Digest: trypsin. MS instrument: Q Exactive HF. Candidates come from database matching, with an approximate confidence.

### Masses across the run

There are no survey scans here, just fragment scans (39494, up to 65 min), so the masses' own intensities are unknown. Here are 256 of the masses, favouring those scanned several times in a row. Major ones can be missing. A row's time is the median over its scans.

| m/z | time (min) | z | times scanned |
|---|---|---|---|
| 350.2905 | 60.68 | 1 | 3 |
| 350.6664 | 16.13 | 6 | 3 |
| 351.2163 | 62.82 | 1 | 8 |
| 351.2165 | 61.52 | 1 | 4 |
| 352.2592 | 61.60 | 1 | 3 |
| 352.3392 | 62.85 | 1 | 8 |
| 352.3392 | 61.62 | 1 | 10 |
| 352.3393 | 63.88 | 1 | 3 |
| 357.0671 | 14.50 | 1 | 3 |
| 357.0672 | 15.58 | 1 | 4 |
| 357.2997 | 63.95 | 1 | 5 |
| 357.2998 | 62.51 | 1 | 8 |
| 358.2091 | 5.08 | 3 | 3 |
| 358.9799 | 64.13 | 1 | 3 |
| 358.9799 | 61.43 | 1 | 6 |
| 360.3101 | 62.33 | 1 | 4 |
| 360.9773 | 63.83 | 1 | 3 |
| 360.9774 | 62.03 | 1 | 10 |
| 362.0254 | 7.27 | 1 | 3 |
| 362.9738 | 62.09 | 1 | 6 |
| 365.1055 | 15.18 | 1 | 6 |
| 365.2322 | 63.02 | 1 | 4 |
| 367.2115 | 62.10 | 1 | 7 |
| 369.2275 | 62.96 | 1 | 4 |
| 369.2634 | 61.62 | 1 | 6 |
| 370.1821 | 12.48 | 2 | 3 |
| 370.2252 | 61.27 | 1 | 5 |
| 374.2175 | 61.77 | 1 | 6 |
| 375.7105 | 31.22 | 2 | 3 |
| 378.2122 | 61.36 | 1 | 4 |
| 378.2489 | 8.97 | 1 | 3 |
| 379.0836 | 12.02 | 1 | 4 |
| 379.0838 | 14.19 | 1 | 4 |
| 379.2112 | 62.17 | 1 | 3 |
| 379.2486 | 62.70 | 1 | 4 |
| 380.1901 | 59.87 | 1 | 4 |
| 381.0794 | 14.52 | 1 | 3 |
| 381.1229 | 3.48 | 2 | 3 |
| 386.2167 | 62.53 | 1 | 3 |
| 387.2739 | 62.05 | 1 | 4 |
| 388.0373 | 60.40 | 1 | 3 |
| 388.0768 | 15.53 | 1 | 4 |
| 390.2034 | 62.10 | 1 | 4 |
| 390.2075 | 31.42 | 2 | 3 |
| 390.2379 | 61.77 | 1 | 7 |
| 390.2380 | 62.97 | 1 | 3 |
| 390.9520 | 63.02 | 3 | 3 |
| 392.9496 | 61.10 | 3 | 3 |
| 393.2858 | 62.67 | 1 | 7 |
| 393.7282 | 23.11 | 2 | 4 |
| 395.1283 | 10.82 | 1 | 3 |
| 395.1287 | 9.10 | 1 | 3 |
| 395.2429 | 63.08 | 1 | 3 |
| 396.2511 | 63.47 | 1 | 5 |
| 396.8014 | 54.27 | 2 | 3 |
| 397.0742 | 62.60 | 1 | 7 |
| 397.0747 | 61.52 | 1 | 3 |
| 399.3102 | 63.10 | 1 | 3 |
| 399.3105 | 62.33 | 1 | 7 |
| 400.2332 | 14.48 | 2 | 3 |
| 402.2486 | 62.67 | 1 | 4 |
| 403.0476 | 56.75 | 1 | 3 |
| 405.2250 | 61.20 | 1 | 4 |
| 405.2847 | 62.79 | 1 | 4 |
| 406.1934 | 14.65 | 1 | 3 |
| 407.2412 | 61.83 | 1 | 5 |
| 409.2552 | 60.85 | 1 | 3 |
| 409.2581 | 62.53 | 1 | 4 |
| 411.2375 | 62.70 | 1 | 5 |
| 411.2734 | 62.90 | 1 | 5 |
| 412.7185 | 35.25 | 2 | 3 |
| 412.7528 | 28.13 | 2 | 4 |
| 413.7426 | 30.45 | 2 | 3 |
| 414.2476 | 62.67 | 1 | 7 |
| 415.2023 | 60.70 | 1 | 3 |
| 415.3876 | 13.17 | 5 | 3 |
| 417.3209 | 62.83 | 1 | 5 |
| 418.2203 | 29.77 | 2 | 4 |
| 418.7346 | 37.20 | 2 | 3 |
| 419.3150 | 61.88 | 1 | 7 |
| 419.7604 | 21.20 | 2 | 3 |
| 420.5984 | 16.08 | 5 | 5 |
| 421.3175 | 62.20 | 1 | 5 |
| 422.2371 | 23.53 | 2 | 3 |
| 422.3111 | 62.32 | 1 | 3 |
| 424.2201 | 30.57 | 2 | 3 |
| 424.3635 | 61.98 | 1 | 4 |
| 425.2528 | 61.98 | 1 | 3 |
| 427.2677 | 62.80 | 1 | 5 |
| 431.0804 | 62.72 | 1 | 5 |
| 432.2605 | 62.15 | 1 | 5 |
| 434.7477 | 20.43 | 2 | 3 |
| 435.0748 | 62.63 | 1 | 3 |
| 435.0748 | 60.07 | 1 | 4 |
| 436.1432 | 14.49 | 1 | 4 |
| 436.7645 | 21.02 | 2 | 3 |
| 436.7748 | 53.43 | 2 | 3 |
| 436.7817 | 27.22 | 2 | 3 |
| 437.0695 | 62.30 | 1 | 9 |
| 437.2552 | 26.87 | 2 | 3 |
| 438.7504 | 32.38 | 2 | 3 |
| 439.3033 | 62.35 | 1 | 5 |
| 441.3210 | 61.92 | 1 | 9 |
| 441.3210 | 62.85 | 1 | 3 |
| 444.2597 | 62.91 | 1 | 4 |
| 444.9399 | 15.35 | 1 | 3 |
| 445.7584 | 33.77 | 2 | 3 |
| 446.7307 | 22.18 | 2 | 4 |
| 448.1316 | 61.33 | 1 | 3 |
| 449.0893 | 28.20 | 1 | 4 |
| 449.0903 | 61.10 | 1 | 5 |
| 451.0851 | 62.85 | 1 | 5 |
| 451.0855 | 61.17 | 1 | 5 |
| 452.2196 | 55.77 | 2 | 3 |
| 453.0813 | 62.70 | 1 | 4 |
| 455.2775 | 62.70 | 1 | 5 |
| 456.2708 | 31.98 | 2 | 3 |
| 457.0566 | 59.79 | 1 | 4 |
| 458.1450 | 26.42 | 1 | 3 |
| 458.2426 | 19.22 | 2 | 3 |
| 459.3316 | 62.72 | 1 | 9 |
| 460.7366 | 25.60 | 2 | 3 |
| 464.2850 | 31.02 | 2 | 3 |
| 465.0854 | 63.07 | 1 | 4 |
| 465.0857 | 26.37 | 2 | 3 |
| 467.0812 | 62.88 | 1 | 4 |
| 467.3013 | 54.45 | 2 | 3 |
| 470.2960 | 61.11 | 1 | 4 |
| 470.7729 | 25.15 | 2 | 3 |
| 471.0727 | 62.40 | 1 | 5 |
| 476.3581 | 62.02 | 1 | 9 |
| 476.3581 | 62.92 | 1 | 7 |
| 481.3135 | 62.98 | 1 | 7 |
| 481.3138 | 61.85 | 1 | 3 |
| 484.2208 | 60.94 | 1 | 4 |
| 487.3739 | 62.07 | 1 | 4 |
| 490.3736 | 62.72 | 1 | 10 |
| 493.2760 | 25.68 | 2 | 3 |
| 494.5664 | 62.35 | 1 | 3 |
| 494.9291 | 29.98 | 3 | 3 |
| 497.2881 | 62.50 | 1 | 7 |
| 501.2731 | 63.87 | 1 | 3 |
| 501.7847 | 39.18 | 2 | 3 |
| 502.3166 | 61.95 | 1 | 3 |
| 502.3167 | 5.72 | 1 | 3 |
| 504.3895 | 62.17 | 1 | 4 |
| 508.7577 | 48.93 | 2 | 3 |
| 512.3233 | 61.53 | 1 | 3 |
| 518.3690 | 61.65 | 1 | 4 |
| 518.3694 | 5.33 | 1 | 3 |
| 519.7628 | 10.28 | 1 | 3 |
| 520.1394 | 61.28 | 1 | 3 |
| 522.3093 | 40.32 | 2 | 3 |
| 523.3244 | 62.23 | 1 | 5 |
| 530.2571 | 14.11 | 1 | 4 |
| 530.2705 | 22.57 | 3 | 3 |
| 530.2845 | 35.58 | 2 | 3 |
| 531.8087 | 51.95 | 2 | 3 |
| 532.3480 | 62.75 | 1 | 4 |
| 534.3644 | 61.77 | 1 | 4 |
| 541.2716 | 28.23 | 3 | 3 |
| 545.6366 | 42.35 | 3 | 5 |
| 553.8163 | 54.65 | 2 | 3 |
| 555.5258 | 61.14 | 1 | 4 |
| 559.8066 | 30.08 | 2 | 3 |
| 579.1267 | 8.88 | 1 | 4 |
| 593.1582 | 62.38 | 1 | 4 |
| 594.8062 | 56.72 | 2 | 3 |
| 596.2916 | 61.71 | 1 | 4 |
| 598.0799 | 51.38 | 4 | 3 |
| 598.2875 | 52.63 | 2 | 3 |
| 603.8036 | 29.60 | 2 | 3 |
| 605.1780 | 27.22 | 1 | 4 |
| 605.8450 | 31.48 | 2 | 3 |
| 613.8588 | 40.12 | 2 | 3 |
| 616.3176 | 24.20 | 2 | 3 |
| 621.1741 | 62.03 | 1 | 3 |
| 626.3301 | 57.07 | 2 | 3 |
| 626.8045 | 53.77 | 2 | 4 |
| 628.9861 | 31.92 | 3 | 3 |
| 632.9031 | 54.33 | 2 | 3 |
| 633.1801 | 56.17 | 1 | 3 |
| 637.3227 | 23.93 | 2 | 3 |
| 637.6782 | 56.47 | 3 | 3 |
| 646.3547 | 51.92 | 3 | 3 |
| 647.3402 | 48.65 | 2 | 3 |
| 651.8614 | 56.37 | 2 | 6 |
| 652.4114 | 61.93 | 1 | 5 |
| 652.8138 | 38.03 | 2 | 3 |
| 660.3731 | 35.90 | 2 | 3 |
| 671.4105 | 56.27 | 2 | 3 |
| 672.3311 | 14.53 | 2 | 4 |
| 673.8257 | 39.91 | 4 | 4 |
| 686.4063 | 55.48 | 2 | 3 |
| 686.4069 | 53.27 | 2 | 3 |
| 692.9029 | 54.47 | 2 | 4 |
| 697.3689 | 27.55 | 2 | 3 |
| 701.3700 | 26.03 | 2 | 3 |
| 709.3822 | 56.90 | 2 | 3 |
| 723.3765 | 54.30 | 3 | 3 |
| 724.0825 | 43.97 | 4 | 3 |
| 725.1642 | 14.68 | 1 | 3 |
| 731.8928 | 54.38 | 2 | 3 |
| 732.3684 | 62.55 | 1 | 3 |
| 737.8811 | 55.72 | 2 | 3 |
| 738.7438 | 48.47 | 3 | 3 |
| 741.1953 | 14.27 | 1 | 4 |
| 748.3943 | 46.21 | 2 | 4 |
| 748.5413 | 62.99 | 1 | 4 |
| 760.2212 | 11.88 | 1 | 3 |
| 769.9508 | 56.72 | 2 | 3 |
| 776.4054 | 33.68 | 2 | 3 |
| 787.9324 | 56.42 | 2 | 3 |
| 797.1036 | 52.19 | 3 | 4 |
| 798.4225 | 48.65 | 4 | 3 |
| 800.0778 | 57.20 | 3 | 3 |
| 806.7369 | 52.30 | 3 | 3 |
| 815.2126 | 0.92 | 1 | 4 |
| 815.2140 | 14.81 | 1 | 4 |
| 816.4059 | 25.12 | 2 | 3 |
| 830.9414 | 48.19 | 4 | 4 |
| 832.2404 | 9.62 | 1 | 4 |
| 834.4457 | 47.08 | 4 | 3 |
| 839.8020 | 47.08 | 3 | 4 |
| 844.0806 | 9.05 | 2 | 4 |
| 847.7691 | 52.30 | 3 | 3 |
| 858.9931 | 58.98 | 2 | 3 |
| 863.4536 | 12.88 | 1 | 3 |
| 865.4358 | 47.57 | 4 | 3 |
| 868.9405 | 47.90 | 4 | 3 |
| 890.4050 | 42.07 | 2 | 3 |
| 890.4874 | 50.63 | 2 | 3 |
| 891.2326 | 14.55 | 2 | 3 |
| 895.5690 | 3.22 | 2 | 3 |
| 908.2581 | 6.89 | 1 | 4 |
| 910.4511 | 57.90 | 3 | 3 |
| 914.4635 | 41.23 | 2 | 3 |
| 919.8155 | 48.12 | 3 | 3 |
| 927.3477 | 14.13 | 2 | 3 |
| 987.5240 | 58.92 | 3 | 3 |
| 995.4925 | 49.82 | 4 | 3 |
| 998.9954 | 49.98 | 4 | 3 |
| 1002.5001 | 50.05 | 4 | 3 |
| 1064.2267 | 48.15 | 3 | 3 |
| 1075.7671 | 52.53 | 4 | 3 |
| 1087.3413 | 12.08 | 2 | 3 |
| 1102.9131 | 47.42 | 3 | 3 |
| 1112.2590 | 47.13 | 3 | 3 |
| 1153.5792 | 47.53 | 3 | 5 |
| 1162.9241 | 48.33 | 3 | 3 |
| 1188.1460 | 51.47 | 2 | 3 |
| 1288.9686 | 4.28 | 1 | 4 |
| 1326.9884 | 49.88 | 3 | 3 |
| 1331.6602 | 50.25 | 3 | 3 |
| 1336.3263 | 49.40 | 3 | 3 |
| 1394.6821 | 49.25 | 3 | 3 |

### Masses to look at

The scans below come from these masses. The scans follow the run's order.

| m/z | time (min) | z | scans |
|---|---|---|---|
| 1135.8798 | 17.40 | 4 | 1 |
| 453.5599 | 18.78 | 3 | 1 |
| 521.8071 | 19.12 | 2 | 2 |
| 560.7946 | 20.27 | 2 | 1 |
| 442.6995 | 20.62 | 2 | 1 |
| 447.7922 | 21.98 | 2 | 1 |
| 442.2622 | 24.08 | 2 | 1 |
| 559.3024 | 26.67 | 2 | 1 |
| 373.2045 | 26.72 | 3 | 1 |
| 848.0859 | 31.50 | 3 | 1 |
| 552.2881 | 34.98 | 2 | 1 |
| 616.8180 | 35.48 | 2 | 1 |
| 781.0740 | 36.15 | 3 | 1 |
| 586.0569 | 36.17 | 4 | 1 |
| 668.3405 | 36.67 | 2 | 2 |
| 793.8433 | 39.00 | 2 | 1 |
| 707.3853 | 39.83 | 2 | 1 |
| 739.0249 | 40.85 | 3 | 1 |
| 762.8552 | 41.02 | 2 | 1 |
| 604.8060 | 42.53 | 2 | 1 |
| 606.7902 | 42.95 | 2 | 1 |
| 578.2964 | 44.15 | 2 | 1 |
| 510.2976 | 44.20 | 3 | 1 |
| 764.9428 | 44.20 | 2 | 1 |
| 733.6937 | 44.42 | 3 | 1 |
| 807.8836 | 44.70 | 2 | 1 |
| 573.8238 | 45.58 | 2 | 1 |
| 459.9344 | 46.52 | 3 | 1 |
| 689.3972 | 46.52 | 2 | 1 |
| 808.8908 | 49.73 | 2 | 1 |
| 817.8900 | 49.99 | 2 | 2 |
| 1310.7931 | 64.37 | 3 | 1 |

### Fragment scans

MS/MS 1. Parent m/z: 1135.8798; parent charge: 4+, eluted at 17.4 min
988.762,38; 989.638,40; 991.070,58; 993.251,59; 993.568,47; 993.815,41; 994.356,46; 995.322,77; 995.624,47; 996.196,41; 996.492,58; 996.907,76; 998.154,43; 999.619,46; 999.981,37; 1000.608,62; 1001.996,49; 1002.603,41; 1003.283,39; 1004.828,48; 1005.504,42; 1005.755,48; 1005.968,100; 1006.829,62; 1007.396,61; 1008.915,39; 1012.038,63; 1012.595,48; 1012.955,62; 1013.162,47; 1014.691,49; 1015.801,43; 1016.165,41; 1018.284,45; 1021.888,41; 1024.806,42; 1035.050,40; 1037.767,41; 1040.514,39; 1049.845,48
Fragment ions: nothing assigned
Peptide candidates: none found

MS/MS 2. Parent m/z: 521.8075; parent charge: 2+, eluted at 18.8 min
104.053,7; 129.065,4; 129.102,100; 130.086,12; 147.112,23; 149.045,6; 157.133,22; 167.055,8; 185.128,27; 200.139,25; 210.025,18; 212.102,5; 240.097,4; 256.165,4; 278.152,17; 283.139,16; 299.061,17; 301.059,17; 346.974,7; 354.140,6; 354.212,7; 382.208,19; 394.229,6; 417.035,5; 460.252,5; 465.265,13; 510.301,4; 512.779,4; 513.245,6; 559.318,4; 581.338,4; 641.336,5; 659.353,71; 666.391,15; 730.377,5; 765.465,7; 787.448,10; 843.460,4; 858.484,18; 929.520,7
Fragment ions:
- 147.112: y1 +K
- 278.152: y2 +M
- 659.353: y6
- 787.448: y7 +K
- 394.229: y7++
- 858.484: y8 +A
- 929.520: y9 +A
- 465.265: y9++
- 185.128: b2 +LA
- 256.165: b3 +A
- 666.391: b7
- 765.465: b8 +V
- 129.102: y1-H2O
- 130.086: y1-NH3
- 157.133: a2
- 200.139: int(AK)
- 212.102: int(PN)
- 283.139: int(PNA)
- 382.208: int(PNAV)
- 513.245: int(PNAVM)
- 104.053: immonium M
Peptide candidates:
- LAAKPNAVMK - firm, 99%

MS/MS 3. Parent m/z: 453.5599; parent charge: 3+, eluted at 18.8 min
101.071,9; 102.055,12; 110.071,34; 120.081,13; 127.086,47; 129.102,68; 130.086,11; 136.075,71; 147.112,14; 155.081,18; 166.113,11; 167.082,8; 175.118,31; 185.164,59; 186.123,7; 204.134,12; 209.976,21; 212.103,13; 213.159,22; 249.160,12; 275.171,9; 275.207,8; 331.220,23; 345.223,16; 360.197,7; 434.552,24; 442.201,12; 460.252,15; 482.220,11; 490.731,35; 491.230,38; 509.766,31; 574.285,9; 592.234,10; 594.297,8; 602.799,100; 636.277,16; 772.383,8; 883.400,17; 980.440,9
Fragment ions:
- 175.118: y1 +R
- 331.220: y2 +R
- 166.113: y2++
- 509.766: y8++
- 574.285: y9++ +E
- 602.799: y10++ +G
- 434.552: y11+++ +P
- 155.081: b2 +GP
- 212.103: b3 +G
- 127.086: a2
- 101.071: immonium Q
- 102.055: immonium E
Peptide candidates:
- GPGETQLETDRR - firm, 99%

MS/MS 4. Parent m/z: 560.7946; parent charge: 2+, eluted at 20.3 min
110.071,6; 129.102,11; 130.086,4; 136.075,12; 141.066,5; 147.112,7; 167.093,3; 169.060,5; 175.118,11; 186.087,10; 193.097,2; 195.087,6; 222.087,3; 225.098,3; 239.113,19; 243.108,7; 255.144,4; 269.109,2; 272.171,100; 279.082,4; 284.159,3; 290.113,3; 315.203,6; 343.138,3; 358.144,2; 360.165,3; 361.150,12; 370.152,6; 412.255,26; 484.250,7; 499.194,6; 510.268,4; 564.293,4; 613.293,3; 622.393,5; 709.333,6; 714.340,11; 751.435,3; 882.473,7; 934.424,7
Fragment ions:
- 147.112: y1 +K
- 315.203: y3 +PA
- 412.255: y4 +P
- 622.393: y6 +PL
- 751.435: y7 +E
- 882.473: y8 +M
- 510.268: y9++ +H
- 239.113: b2 +TH
- 370.152: b3 +M
- 499.194: b4 +E
- 709.333: b6 +PL
- 129.102: y1-H2O
- 130.086: y1-NH3
- 358.144: int(MEP)
- 110.071: immonium H
Peptide candidates:
- THMEPLPPAK - firm, 99%

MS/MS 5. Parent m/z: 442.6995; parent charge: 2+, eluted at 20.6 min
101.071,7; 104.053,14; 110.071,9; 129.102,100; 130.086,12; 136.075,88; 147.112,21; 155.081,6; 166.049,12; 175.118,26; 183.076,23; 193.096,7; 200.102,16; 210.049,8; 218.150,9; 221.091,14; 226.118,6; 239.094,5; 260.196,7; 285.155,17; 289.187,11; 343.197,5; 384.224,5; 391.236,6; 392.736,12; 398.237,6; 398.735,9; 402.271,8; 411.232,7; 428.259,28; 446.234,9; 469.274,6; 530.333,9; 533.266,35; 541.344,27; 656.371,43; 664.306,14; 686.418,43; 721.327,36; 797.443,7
Fragment ions:
- 175.118: y1 +R
- 446.234: y4 +AAE
- 533.266: y5 +S
- 664.306: y6 +M
- 721.327: y7 +G
- 221.091: b2 +YG
- 193.096: a2
- 104.053: immonium M
- 136.075: immonium Y
Peptide candidates:
- YGMSAAER - firm, 99%

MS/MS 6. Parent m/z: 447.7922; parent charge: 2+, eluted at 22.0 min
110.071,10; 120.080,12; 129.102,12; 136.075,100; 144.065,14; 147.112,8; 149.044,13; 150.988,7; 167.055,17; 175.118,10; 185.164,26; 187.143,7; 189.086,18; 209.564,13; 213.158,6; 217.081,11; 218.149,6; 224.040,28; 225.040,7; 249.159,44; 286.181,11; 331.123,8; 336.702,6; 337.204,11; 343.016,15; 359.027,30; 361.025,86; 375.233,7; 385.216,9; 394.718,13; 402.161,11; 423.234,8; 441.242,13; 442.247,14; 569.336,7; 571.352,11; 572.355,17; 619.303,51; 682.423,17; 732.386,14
Fragment ions:
- 147.112: y1 +K
- 218.149: y2 +A
- 569.336: y5 +TLH
- 682.423: y6 +L
- 213.158: b2 +VL
- 129.102: y1-H2O
- 185.164: a2
- 110.071: immonium H
Peptide candidates:
- VLLTLHAK - tentative, 55%
- something else - tentative, 45%

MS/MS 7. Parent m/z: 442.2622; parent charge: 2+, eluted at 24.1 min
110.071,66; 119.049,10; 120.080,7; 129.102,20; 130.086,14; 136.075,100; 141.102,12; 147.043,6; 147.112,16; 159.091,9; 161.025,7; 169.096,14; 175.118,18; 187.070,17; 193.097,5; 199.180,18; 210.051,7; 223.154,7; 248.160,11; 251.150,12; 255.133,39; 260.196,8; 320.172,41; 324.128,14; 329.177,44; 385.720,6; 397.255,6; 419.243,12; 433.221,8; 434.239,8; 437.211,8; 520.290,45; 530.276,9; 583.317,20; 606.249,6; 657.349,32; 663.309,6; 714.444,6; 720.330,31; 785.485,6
Fragment ions:
- 175.118: y1 +R
- 419.243: y3 +MI
- 520.290: y4 +T
- 657.349: y5 +H
- 329.177: y5++
- 385.720: y6++ +L
- 320.172: y5-H2O++
- 199.180: a2
- 110.071: immonium H
Peptide candidates:
- LLHTMIR - firm, 99%

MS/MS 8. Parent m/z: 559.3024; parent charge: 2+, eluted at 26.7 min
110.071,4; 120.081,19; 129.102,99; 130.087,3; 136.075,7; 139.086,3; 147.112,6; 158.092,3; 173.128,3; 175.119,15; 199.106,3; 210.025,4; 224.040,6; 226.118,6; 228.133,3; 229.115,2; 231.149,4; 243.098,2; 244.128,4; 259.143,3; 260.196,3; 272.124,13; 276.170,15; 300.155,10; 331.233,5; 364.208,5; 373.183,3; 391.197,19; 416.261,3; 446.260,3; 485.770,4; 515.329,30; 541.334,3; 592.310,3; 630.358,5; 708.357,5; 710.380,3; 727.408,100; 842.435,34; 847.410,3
Fragment ions:
- 175.119: y1 +R
- 416.261: y3 +QL
- 515.329: y4 +V
- 630.358: y5 +D
- 727.408: y6 +P
- 364.208: y6++
- 842.435: y7 +D
- 485.770: y8++ +K
- 276.170: b2 +FK
- 391.197: b3 +D
- 158.092: y1-NH3
- 710.380: y6-NH3
- 259.143: b2-NH3
- 373.183: b3-H2O
- 228.133: int(VQ)
- 244.128: int(KD)
- 120.081: immonium F
Peptide candidates:
- FKDPDVQLR - firm, 99%

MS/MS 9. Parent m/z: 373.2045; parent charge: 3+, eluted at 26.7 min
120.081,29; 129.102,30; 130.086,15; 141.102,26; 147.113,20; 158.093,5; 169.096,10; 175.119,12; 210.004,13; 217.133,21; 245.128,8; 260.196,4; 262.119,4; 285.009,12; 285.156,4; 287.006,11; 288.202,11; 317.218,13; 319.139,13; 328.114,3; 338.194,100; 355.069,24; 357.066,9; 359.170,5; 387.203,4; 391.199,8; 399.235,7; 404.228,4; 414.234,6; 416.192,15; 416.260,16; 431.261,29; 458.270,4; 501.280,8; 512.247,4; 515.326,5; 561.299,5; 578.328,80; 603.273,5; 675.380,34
The same neutral mass as scan 8, in a different charge state and at about the same time. Shared peaks include that scan's b3, y1, y3 and y4.
Fragment ions:
- 175.119: y1 +R
- 288.202: y2 +L
- 416.260: y3 +Q
- 515.326: y4 +V
- 391.199: b3 +FKD
- 603.273: b5 +PD
- 158.093: y1-NH3
- 399.235: y3-NH3
- 120.081: immonium F
Peptide candidates:
- FKDPDVQLR - firm, 99%

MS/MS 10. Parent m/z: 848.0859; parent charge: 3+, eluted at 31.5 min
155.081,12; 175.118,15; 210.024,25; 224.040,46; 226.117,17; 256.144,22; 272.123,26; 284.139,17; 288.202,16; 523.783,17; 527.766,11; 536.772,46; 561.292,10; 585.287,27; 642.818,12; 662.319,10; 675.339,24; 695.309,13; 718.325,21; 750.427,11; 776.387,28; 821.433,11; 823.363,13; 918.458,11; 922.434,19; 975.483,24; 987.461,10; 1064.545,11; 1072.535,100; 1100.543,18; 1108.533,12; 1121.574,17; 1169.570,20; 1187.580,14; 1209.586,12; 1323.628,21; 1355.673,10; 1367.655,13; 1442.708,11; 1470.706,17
Fragment ions:
- 175.118: y1 +R
- 288.202: y2 +I
- 675.339: y7
- 776.387: y8 +T
- 918.458: y10 +AA
- 975.483: y11 +G
- 1072.535: y12 +P
- 536.772: y12++
- 1355.673: y14 +PW
- 1442.708: y15 +S
- 718.325: b6
- 987.461: b9 +PTA
- 1100.543: b10 +I
- 1187.580: b11 +S
- 642.818: b12++ +P
- 1470.706: b13 +W
- 527.766: y12-H2O++
- 1169.570: b11-H2O
- 585.287: b11-H2O++
- 155.081: int(PG)
- 226.117: int(PGA)
- 256.144: int(PW-CO)
- 284.139: int(PW)
Peptide candidates:
- VETHNHPTAISPWPGAATGSGGEIR - firm, 99%

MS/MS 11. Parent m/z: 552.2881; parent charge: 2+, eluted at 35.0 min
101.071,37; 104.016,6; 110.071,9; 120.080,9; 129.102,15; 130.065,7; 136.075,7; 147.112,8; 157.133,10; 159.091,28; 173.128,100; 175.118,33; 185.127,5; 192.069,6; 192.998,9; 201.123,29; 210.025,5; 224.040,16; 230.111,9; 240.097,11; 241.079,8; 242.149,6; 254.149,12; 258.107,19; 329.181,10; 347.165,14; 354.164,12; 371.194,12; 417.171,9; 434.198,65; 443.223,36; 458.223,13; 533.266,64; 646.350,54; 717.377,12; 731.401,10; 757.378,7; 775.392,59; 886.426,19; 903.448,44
Fragment ions:
- 175.118: y1 +R
- 347.165: y3 +GD
- 434.198: y4 +S
- 533.266: y5 +V
- 646.350: y6 +L
- 775.392: y7 +E
- 903.448: y8 +Q
- 201.123: b2 +SL
- 329.181: b3 +Q
- 458.223: b4 +E
- 417.171: y4-NH3
- 757.378: y7-H2O
- 886.426: y8-NH3
- 443.223: y8-H2O++
- 173.128: a2
- 230.111: int(QE-CO)
- 240.097: int(QE-H2O)
- 242.149: int(LQ)
- 258.107: int(QE)
- 371.194: int(LQE)
- 101.071: immonium Q
Peptide candidates:
- SLQELVSGDR - firm, 99%

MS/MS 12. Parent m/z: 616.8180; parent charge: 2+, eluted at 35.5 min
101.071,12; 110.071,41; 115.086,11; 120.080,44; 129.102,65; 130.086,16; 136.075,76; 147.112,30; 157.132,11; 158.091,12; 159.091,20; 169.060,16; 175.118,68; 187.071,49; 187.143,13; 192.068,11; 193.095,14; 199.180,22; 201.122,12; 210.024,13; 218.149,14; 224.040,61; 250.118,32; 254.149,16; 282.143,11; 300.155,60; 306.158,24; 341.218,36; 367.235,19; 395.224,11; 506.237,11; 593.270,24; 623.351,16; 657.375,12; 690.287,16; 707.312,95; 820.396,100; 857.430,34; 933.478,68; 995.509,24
Fragment ions:
- 175.118: y1 +R
- 306.158: y2 +M
- 506.237: y4 +AE
- 593.270: y5 +S
- 707.312: y6 +N
- 820.396: y7 +I
- 933.478: y8 +I
- 187.071: b2 +EG
- 300.155: b3 +I
- 158.091: y1-NH3
- 690.287: y6-NH3
- 169.060: b2-H2O
- 282.143: b3-H2O
- 395.224: b4-H2O
- 341.218: int(IIN)
Peptide candidates:
- EGIIINSAEMR - firm, 99%

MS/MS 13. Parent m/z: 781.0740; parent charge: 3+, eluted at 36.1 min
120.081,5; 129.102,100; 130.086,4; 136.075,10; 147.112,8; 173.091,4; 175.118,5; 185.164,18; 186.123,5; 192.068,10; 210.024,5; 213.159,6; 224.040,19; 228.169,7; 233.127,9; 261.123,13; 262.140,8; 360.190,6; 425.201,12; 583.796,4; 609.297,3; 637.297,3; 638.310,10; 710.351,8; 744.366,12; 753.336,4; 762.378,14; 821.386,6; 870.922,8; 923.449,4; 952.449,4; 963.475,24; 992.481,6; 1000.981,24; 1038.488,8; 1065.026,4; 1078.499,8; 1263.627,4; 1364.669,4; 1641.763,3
Fragment ions:
- 147.112: y1 +K
- 262.140: y2 +D
- 425.201: y3 +Y
- 638.310: y5 +NV
- 753.336: y6 +D
- 963.475: y8 +PL
- 1078.499: y9 +D
- 1364.669: y12 +TGK
- 1641.763: y15 +GGY
- 821.386: y15++
- 870.922: y16++ +V
- 952.449: y17++ +Y
- 1000.981: y18++ +P
- 1065.026: y19++ +K
- 710.351: y19+++
- 213.159: b2 +LV
- 129.102: y1-H2O
- 130.086: y1-NH3
- 185.164: a2
- 186.123: int(GK)
- 228.169: int(VK)
- 233.127: int(PY-CO)
- 261.123: int(PY)
- 360.190: int(PYV)
- 637.297: int(PYVGGY)
- 136.075: immonium Y
Peptide candidates:
- LVKPYVGGYTGKDPLDNVYDK - firm, 99%

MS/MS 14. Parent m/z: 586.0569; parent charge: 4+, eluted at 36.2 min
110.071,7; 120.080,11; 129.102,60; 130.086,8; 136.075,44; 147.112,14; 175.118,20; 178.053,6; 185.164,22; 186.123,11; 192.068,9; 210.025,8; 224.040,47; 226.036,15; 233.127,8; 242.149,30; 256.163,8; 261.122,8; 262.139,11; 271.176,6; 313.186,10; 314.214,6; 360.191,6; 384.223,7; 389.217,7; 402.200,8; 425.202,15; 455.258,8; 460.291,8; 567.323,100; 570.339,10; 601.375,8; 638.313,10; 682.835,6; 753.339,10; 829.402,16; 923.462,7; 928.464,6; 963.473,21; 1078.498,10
The same neutral mass as scan 13, at another charge and at about the same time. The peaks in common include scan 13's y1, y2, y3, y5, y6, y8 and y9.
Fragment ions:
- 147.112: y1 +K
- 262.139: y2 +D
- 425.202: y3 +Y
- 638.313: y5 +NV
- 753.339: y6 +D
- 963.473: y8 +PL
- 1078.498: y9 +D
- 682.835: y12++ +TGK
- 601.375: b5
- 129.102: y1-H2O
- 130.086: y1-NH3
- 185.164: a2
- 360.191: int(PYV)
- 389.217: int(KPY)
- 402.200: int(TGKD)
- 136.075: immonium Y
Peptide candidates:
- LVKPYVGGYTGKDPLDNVYDK - good, 90%

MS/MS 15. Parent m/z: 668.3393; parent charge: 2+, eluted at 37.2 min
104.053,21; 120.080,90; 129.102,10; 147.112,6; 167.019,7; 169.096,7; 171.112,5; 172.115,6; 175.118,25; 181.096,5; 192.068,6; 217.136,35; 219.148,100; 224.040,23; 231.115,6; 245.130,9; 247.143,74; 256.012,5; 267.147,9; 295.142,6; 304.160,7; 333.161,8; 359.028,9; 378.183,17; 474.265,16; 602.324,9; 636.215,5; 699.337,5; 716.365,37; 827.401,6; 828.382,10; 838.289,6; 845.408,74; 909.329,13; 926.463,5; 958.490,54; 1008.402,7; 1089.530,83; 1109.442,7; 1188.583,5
Fragment ions:
- 175.118: y1 +R
- 304.160: y2 +E
- 474.265: y4 +GL
- 602.324: y5 +Q
- 716.365: y6 +N
- 845.408: y7 +E
- 958.490: y8 +I
- 1089.530: y9 +M
- 247.143: b2 +FV
- 378.183: b3 +M
- 699.337: y6-NH3
- 827.401: y7-H2O
- 828.382: y7-NH3
- 219.148: a2
- 171.112: int(GL)
- 217.136: int(MI-CO)
- 231.115: int(VM)
- 245.130: int(MI)
- 104.053: immonium M
- 120.080: immonium F
Peptide candidates:
- FVMIENQGLER - firm, 99%

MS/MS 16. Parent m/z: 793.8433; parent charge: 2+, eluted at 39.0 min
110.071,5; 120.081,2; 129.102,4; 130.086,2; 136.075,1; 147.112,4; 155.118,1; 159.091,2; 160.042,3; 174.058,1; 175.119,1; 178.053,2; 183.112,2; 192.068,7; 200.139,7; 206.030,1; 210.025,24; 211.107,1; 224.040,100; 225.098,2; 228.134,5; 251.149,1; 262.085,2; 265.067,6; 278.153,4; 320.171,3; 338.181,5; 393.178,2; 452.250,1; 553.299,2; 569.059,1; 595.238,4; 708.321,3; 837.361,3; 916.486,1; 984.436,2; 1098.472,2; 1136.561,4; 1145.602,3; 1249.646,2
Fragment ions:
- 147.112: y1 +K
- 278.153: y2 +M
- 393.178: y3 +D
- 595.238: y5 +SD
- 708.321: y6 +L
- 837.361: y7 +E
- 984.436: y8 +F
- 1098.472: y9 +N
- 228.134: b2 +NL
- 129.102: y1-H2O
- 130.086: y1-NH3
- 211.107: b2-NH3
- 200.139: a2
- 120.081: immonium F
Peptide candidates:
- NLNM(ox)NFELSDDMK - firm, 99%

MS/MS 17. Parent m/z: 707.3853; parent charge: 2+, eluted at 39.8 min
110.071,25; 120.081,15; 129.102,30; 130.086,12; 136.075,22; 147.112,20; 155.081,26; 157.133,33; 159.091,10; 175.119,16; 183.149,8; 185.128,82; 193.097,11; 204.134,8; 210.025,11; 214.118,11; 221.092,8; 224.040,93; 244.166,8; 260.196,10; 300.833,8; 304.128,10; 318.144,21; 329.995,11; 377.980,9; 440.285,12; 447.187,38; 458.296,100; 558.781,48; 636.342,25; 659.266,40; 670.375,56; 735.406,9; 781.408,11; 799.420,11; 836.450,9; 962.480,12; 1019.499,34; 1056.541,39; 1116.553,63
Fragment ions:
- 147.112: y1 +K
- 260.196: y2 +I
- 458.296: y4 +PT
- 670.375: y6 +PD
- 799.420: y7 +E
- 962.480: y8 +Y
- 1019.499: y9 +G
- 1116.553: y10 +P
- 558.781: y10++
- 185.128: b2 +IA
- 129.102: y1-H2O
- 130.086: y1-NH3
- 440.285: y4-H2O
- 781.408: y7-H2O
- 157.133: a2
- 155.081: int(PG)
- 193.097: int(GY-CO)
- 221.092: int(GY)
- 318.144: int(PGY)
- 447.187: int(PGYE)
- 659.266: int(PGYEPD)
- 136.075: immonium Y
Peptide candidates:
- IALPGYEPDPTIK - firm, 99%

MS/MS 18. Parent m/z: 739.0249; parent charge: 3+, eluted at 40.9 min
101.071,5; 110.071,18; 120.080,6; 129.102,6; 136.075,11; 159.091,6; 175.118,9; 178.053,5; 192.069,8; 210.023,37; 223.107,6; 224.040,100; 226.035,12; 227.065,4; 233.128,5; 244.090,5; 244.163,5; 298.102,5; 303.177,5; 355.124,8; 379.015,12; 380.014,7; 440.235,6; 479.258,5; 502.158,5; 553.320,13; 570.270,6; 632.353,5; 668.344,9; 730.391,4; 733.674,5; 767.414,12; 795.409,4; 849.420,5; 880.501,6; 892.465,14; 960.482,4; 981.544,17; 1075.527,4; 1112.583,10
Fragment ions:
- 175.118: y1 +R
- 632.353: y5
- 795.409: y6 +Y
- 892.465: y7 +P
- 479.258: b4
- 730.391: b7-H2O
- 101.071: immonium Q
- 110.071: immonium H
- 136.075: immonium Y
- 159.091: immonium W
Peptide candidates:
- LLHDPATQM(ox)EGNPYASWIR - good, 90%

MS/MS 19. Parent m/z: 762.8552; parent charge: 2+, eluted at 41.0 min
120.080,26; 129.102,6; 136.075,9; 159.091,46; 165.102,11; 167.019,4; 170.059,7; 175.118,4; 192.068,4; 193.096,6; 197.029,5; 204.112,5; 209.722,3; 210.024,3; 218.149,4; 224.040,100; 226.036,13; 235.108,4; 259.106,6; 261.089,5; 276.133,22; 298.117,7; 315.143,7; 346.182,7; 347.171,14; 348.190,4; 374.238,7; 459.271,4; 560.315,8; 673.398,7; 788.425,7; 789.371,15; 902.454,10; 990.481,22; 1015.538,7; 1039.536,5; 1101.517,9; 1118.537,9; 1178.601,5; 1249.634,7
Fragment ions:
- 175.118: y1 +R
- 346.182: y3 +GN
- 459.271: y4 +L
- 560.315: y5 +T
- 673.398: y6 +L
- 788.425: y7 +D
- 990.481: y9 +SD
- 1118.537: y10 +Q
- 1101.517: y10-NH3
- 193.096: a2
- 136.075: immonium Y
- 159.091: immonium W
Peptide candidates:
- GYWQSDDLTLGNR - firm, 99%

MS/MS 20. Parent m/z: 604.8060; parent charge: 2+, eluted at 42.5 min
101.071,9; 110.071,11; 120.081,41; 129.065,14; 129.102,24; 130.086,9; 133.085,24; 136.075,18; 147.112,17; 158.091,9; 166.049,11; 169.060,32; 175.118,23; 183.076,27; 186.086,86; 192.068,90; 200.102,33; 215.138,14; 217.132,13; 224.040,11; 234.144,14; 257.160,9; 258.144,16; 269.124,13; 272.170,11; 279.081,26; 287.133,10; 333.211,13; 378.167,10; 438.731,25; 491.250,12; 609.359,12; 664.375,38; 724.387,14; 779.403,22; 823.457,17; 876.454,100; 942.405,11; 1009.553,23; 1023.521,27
Fragment ions:
- 175.118: y1 +R
- 664.375: y5
- 779.403: y6 +D
- 876.454: y7 +P
- 438.731: y7++
- 1023.521: y8 +F
- 186.086: b2 +GQ
- 169.060: b2-NH3
- 158.091: a2
- 101.071: immonium Q
- 120.081: immonium F
Peptide candidates:
- GQFPDTQLFR - firm, 99%
Probable co-eluting peptide: AQSVVDYLVSK, charge 2, m/z 604.83; its peaks: y1 147.112, b2 200.102, y2 234.144, b3 287.133, y3 333.211, y5 609.359, y6 724.387, y7 823.457, y9 1009.553

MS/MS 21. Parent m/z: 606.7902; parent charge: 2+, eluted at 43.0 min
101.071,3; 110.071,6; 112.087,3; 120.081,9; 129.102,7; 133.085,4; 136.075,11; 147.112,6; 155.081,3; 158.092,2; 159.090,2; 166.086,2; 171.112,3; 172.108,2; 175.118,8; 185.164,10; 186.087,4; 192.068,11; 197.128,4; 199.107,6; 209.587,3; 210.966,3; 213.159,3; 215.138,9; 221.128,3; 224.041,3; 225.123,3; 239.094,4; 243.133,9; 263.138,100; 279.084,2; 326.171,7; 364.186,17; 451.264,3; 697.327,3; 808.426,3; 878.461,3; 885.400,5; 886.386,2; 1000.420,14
Fragment ions:
- 175.118: y1 +R
- 451.264: y3 +IY
- 697.327: y5 +MD
- 885.400: y7 +GM
- 1000.420: y8 +D
- 213.159: b2 +LV
- 158.092: y1-NH3
- 185.164: a2
- 112.087: immonium R-NH3
- 136.075: immonium Y
Peptide candidates:
- LVDGMMDIYR - good, 85%
- something else - speculative, 15%

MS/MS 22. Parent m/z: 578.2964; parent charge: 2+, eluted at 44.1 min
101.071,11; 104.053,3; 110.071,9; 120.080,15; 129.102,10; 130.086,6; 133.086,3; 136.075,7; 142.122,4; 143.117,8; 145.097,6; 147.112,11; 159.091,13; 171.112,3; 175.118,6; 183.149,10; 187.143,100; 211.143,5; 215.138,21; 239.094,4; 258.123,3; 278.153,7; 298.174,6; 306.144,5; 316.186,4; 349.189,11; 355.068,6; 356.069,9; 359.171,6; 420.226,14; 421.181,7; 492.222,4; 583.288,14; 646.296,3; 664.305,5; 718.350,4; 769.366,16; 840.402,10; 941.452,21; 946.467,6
Fragment ions:
- 147.112: y1 +K
- 278.153: y2 +M
- 349.189: y3 +A
- 420.226: y4 +A
- 583.288: y5 +Y
- 769.366: y6 +W
- 840.402: y7 +A
- 941.452: y8 +T
- 215.138: b2 +TL
- 316.186: b3 +T
- 129.102: y1-H2O
- 130.086: y1-NH3
- 298.174: b3-H2O
- 718.350: b6-H2O
- 187.143: a2
- 258.123: int(AW)
- 306.144: int(YAA)
- 359.171: int(TAW)
- 492.222: int(AWYA)
- 104.053: immonium M
- 136.075: immonium Y
- 159.091: immonium W
Peptide candidates:
- TLTAWYAAMK - firm, 99%

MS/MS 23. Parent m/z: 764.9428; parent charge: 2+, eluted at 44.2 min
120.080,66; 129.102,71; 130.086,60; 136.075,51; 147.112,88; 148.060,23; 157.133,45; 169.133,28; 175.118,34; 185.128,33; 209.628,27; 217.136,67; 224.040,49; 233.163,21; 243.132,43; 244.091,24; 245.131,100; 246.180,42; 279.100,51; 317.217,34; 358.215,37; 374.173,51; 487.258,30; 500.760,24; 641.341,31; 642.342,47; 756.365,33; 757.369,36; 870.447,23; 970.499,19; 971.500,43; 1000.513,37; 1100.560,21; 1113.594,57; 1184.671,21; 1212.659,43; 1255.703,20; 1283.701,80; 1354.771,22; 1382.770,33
Fragment ions:
- 147.112: y1 +K
- 246.180: y2 +V
- 317.217: y3 +A
- 245.131: b2 +LM
- 374.173: b3 +E
- 1000.513: b8
- 500.760: b8++
- 1113.594: b9 +L
- 1212.659: b10 +V
- 1283.701: b11 +A
- 1382.770: b12 +V
- 129.102: y1-H2O
- 130.086: y1-NH3
- 217.136: a2
- 1184.671: a10
- 1255.703: a11
- 1354.771: a12
- 243.132: int(EL)
Peptide candidates:
- LMEVIREELVAVK - firm, 99%

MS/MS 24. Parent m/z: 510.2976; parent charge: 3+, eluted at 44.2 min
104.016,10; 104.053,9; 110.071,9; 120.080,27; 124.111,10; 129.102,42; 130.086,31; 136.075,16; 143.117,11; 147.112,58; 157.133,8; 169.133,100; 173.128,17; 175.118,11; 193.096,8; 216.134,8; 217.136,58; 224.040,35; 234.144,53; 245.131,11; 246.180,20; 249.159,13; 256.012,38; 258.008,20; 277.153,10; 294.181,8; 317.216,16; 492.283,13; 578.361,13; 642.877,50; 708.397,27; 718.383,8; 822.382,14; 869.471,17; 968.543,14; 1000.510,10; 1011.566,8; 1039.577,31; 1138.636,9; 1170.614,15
The same neutral mass as scan 23, in a different charge state and at about the same time. Recurring here: scan 23's b2, b8, y1, y2 and y3.
Fragment ions:
- 147.112: y1 +K
- 246.180: y2 +V
- 317.216: y3 +A
- 578.361: y10++
- 642.877: y11++ +E
- 708.397: y12++ +M
- 245.131: b2 +LM
- 1000.510: b8
- 129.102: y1-H2O
- 130.086: y1-NH3
- 217.136: a2
- 104.053: immonium M
Peptide candidates:
- LMEVIREELVAVK - firm, 99%

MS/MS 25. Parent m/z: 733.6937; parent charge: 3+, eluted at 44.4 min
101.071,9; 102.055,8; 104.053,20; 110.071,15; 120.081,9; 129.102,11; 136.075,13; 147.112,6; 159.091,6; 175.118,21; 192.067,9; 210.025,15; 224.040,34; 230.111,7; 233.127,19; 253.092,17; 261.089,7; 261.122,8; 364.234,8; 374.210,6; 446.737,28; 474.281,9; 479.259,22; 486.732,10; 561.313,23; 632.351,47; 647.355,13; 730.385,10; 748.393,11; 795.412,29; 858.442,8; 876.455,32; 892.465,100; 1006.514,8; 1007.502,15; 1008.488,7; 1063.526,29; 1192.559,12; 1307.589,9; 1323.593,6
Relative to scan 18, this peptide measures about 15.99 Da lighter. The peaks in common include that scan's b4, y1, y5, y6 and y7.
Fragment ions:
- 175.118: y1 +R
- 474.281: y3 +WI
- 561.313: y4 +S
- 632.351: y5 +A
- 795.412: y6 +Y
- 892.465: y7 +P
- 446.737: y7++
- 1006.514: y8 +N
- 1063.526: y9 +G
- 1192.559: y10 +E
- 1323.593: y11 +M
- 364.234: b3 +LLH
- 479.259: b4 +D
- 647.355: b6 +PA
- 748.393: b7 +T
- 876.455: b8 +Q
- 1007.502: b9 +M
- 1307.589: b12 +EGN
- 730.385: b7-H2O
- 858.442: b8-H2O
- 230.111: int(TQ)
- 233.127: int(PY-CO)
- 253.092: int(HD)
- 261.089: int(ME)
- 261.122: int(PY)
- 101.071: immonium Q
- 102.055: immonium E
- 104.053: immonium M
- 110.071: immonium H
- 136.075: immonium Y
- 159.091: immonium W
Peptide candidates:
- LLHDPATQMEGNPYASWIR - firm, 99%

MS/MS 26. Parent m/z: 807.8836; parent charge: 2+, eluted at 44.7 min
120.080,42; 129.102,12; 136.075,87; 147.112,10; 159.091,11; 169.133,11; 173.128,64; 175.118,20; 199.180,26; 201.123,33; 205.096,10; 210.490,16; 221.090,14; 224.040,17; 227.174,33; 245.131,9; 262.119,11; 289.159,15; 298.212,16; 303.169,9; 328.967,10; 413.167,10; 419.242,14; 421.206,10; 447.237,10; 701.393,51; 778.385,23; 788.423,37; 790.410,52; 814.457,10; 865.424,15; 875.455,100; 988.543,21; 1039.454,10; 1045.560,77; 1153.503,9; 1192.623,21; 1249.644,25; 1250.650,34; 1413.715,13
Fragment ions:
- 147.112: y1 +K
- 447.237: y3 +NW
- 778.385: y6 +PSF
- 865.424: y7 +S
- 1039.454: y8 +C[+71.0371]
- 227.174: b2 +LL
- 298.212: b3 +A
- 129.102: y1-H2O
- 199.180: a2
- 120.080: immonium F
- 136.075: immonium Y
- 159.091: immonium W
Peptide candidates:
- LLAYN[+0.9840]C[+71.0371]SPSFNWK - tentative, 60%
- LLAYNC[+71.0371]SPSFNWK with an M+1 precursor - speculative, 5%
- something else - speculative, 35%

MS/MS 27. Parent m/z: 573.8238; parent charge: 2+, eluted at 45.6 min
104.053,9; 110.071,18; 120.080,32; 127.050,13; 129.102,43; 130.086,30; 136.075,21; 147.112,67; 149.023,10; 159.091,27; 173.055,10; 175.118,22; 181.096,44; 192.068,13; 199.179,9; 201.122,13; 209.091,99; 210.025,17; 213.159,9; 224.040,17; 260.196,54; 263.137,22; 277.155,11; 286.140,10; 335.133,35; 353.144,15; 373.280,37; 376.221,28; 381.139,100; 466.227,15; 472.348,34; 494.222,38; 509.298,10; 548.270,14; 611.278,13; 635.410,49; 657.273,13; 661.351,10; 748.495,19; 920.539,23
Fragment ions:
- 147.112: y1 +K
- 260.196: y2 +L
- 373.280: y3 +I
- 472.348: y4 +V
- 635.410: y5 +Y
- 748.495: y6 +L
- 920.539: y8 +GD
- 509.298: y9++ +P
- 129.102: y1-H2O
- 130.086: y1-NH3
- 209.091: b2-H2O
- 381.139: b4-H2O
- 494.222: b5-H2O
- 173.055: int(GD)
- 213.159: int(VI)
- 263.137: int(YV)
- 277.155: int(LY)
- 286.140: int(GDL)
- 376.221: int(LYV)
- 136.075: immonium Y
Peptide candidates:
- EPGDLYVILK - firm, 99%

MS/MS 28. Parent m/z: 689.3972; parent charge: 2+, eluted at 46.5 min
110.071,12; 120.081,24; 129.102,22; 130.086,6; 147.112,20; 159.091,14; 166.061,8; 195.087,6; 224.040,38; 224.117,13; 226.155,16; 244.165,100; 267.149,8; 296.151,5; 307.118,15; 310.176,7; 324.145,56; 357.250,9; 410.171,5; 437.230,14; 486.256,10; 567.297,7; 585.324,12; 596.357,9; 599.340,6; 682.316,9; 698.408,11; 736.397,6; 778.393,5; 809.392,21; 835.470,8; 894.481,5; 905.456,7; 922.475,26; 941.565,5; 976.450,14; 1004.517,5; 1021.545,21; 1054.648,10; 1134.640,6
Fragment ions:
- 147.112: y1 +K
- 244.165: y2 +P
- 357.250: y3 +I
- 941.565: y9
- 1054.648: y10 +L
- 596.357: y11++ +H
- 324.145: b2 +WH
- 437.230: b3 +L
- 809.392: b7
- 922.475: b8 +I
- 1021.545: b9 +V
- 129.102: y1-H2O
- 130.086: y1-NH3
- 226.155: y2-H2O
- 296.151: a2
- 894.481: a8
- 110.071: immonium H
- 159.091: immonium W
Peptide candidates:
- WHLDSGLIVIPK - firm, 99%

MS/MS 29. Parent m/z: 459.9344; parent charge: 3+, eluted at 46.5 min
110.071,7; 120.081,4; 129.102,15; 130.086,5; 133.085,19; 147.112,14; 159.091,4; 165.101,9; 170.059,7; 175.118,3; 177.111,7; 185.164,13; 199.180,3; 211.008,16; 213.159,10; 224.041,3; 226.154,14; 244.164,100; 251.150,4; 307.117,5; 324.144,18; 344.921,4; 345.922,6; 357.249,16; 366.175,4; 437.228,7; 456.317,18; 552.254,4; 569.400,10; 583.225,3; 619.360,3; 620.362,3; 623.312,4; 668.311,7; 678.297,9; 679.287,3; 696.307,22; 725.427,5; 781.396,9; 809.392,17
Same neutral mass as scan 28, in a different charge state and at about the same time. Recurring here: that scan's b2, b3, b7, y1, y2 and y3.
Fragment ions:
- 147.112: y1 +K
- 244.164: y2 +P
- 357.249: y3 +I
- 456.317: y4 +V
- 569.400: y5 +I
- 324.144: b2 +WH
- 437.228: b3 +L
- 552.254: b4 +D
- 696.307: b6 +SG
- 809.392: b7 +L
- 129.102: y1-H2O
- 130.086: y1-NH3
- 226.154: y2-H2O
- 678.297: b6-H2O
- 668.311: a6
- 781.396: a7
- 185.164: int(IV-CO)
- 213.159: int(IV)
- 251.150: int(HL)
- 366.175: int(HLD)
- 110.071: immonium H
- 159.091: immonium W
Peptide candidates:
- WHLDSGLIVIPK - firm, 99%

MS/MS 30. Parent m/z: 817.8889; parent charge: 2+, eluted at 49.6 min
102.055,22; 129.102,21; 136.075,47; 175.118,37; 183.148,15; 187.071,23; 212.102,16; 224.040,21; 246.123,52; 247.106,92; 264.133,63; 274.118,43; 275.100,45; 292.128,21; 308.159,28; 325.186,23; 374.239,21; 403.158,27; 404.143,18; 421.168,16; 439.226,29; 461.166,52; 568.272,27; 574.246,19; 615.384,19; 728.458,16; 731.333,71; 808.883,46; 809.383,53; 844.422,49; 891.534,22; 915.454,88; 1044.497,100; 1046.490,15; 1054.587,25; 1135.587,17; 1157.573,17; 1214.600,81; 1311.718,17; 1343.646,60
Fragment ions:
- 175.118: y1 +R
- 439.226: y3 +TY
- 568.272: y4 +E
- 731.333: y5 +Y
- 844.422: y6 +L
- 915.454: y7 +A
- 1044.497: y8 +E
- 1157.573: y9 +L
- 1214.600: y10 +G
- 1343.646: y11 +E
- 292.128: b2 +QY
- 421.168: b3 +E
- 274.118: b2-H2O
- 275.100: b2-NH3
- 403.158: b3-H2O
- 404.143: b3-NH3
- 461.166: b4-NH3
- 574.246: b5-NH3
- 264.133: a2
- 808.883: parent-H2O++
- 187.071: int(EG)
- 102.055: immonium E
- 136.075: immonium Y
- 809.383: parent-H2O++ isotope
Peptide candidates:
- QYEGLEALYETYR - firm, 99%

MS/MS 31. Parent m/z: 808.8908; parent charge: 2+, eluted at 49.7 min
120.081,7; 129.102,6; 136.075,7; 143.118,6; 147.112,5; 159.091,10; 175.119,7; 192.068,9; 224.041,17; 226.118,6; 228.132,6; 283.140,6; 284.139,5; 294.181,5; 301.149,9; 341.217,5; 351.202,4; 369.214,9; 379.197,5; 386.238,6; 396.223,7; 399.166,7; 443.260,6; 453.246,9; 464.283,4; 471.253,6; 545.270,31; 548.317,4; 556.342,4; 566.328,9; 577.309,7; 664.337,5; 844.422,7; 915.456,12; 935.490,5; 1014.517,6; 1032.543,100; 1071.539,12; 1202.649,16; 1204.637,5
Fragment ions:
- 147.112: y1 +K
- 545.270: y4 +PWD
- 844.422: y7 +GEL
- 915.456: y8 +A
- 1014.517: y9 +V
- 1071.539: y10 +G
- 129.102: y1-H2O
- 228.132: int(GVA)
- 399.166: int(PWD)
- 159.091: immonium W
Peptide candidates:
- TSNGWGVAGELPWDK - good, 90%
Probable co-eluting peptide: GSVGIGIPGTLSPFTGR, charge 2, m/z 808.44; its peaks: y1 175.119, b4 301.149, b6 471.253, y5 577.309, y6 664.337, y9 935.490, y10 1032.543, y12 1202.649

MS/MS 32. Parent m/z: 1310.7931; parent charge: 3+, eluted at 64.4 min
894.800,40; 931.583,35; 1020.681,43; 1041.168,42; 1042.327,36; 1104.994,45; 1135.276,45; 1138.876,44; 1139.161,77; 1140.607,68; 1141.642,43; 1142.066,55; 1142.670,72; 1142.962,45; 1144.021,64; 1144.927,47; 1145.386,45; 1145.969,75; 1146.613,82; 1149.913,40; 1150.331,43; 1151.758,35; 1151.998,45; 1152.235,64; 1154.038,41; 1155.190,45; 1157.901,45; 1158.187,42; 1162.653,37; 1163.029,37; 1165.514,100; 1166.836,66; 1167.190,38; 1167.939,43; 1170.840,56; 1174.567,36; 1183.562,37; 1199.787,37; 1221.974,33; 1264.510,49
Fragment ions: nothing assigned
Peptide candidates: none found

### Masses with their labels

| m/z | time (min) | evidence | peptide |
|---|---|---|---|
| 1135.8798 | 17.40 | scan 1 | unknown |
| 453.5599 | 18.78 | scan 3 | GPGETQLETDRR |
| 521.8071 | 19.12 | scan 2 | LAAKPNAVMK |
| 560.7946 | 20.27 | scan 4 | THMEPLPPAK |
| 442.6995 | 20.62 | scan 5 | YGMSAAER |
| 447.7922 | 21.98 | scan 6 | VLLTLHAK (uncertain) |
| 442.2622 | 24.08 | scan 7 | LLHTMIR |
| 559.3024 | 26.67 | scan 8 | FKDPDVQLR |
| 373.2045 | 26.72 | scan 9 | FKDPDVQLR |
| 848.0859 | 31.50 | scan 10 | VETHNHPTAISPWPGAATGSGGEIR |
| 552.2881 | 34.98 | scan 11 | SLQELVSGDR |
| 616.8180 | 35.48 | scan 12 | EGIIINSAEMR |
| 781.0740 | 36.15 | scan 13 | LVKPYVGGYTGKDPLDNVYDK |
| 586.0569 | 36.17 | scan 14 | LVKPYVGGYTGKDPLDNVYDK |
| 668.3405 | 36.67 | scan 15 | FVMIENQGLER |
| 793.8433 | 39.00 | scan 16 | NLNM(ox)NFELSDDMK |
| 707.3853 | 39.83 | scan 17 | IALPGYEPDPTIK |
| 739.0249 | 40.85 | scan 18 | LLHDPATQM(ox)EGNPYASWIR |
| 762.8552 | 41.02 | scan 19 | GYWQSDDLTLGNR |
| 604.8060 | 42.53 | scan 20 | GQFPDTQLFR |
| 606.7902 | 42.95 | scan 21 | LVDGMMDIYR |
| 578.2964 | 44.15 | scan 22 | TLTAWYAAMK |
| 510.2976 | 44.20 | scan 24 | LMEVIREELVAVK |
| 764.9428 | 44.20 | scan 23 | LMEVIREELVAVK |
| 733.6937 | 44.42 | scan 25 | LLHDPATQMEGNPYASWIR |
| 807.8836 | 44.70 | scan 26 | LLAYN[+0.9840]C[+71.0371]SPSFNWK (uncertain) |
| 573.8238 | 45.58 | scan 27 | EPGDLYVILK |
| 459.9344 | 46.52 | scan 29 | WHLDSGLIVIPK |
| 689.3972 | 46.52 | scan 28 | WHLDSGLIVIPK |
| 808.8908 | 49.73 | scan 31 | TSNGWGVAGELPWDK |
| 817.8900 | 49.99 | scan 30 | QYEGLEALYETYR |
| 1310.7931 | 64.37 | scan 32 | unknown |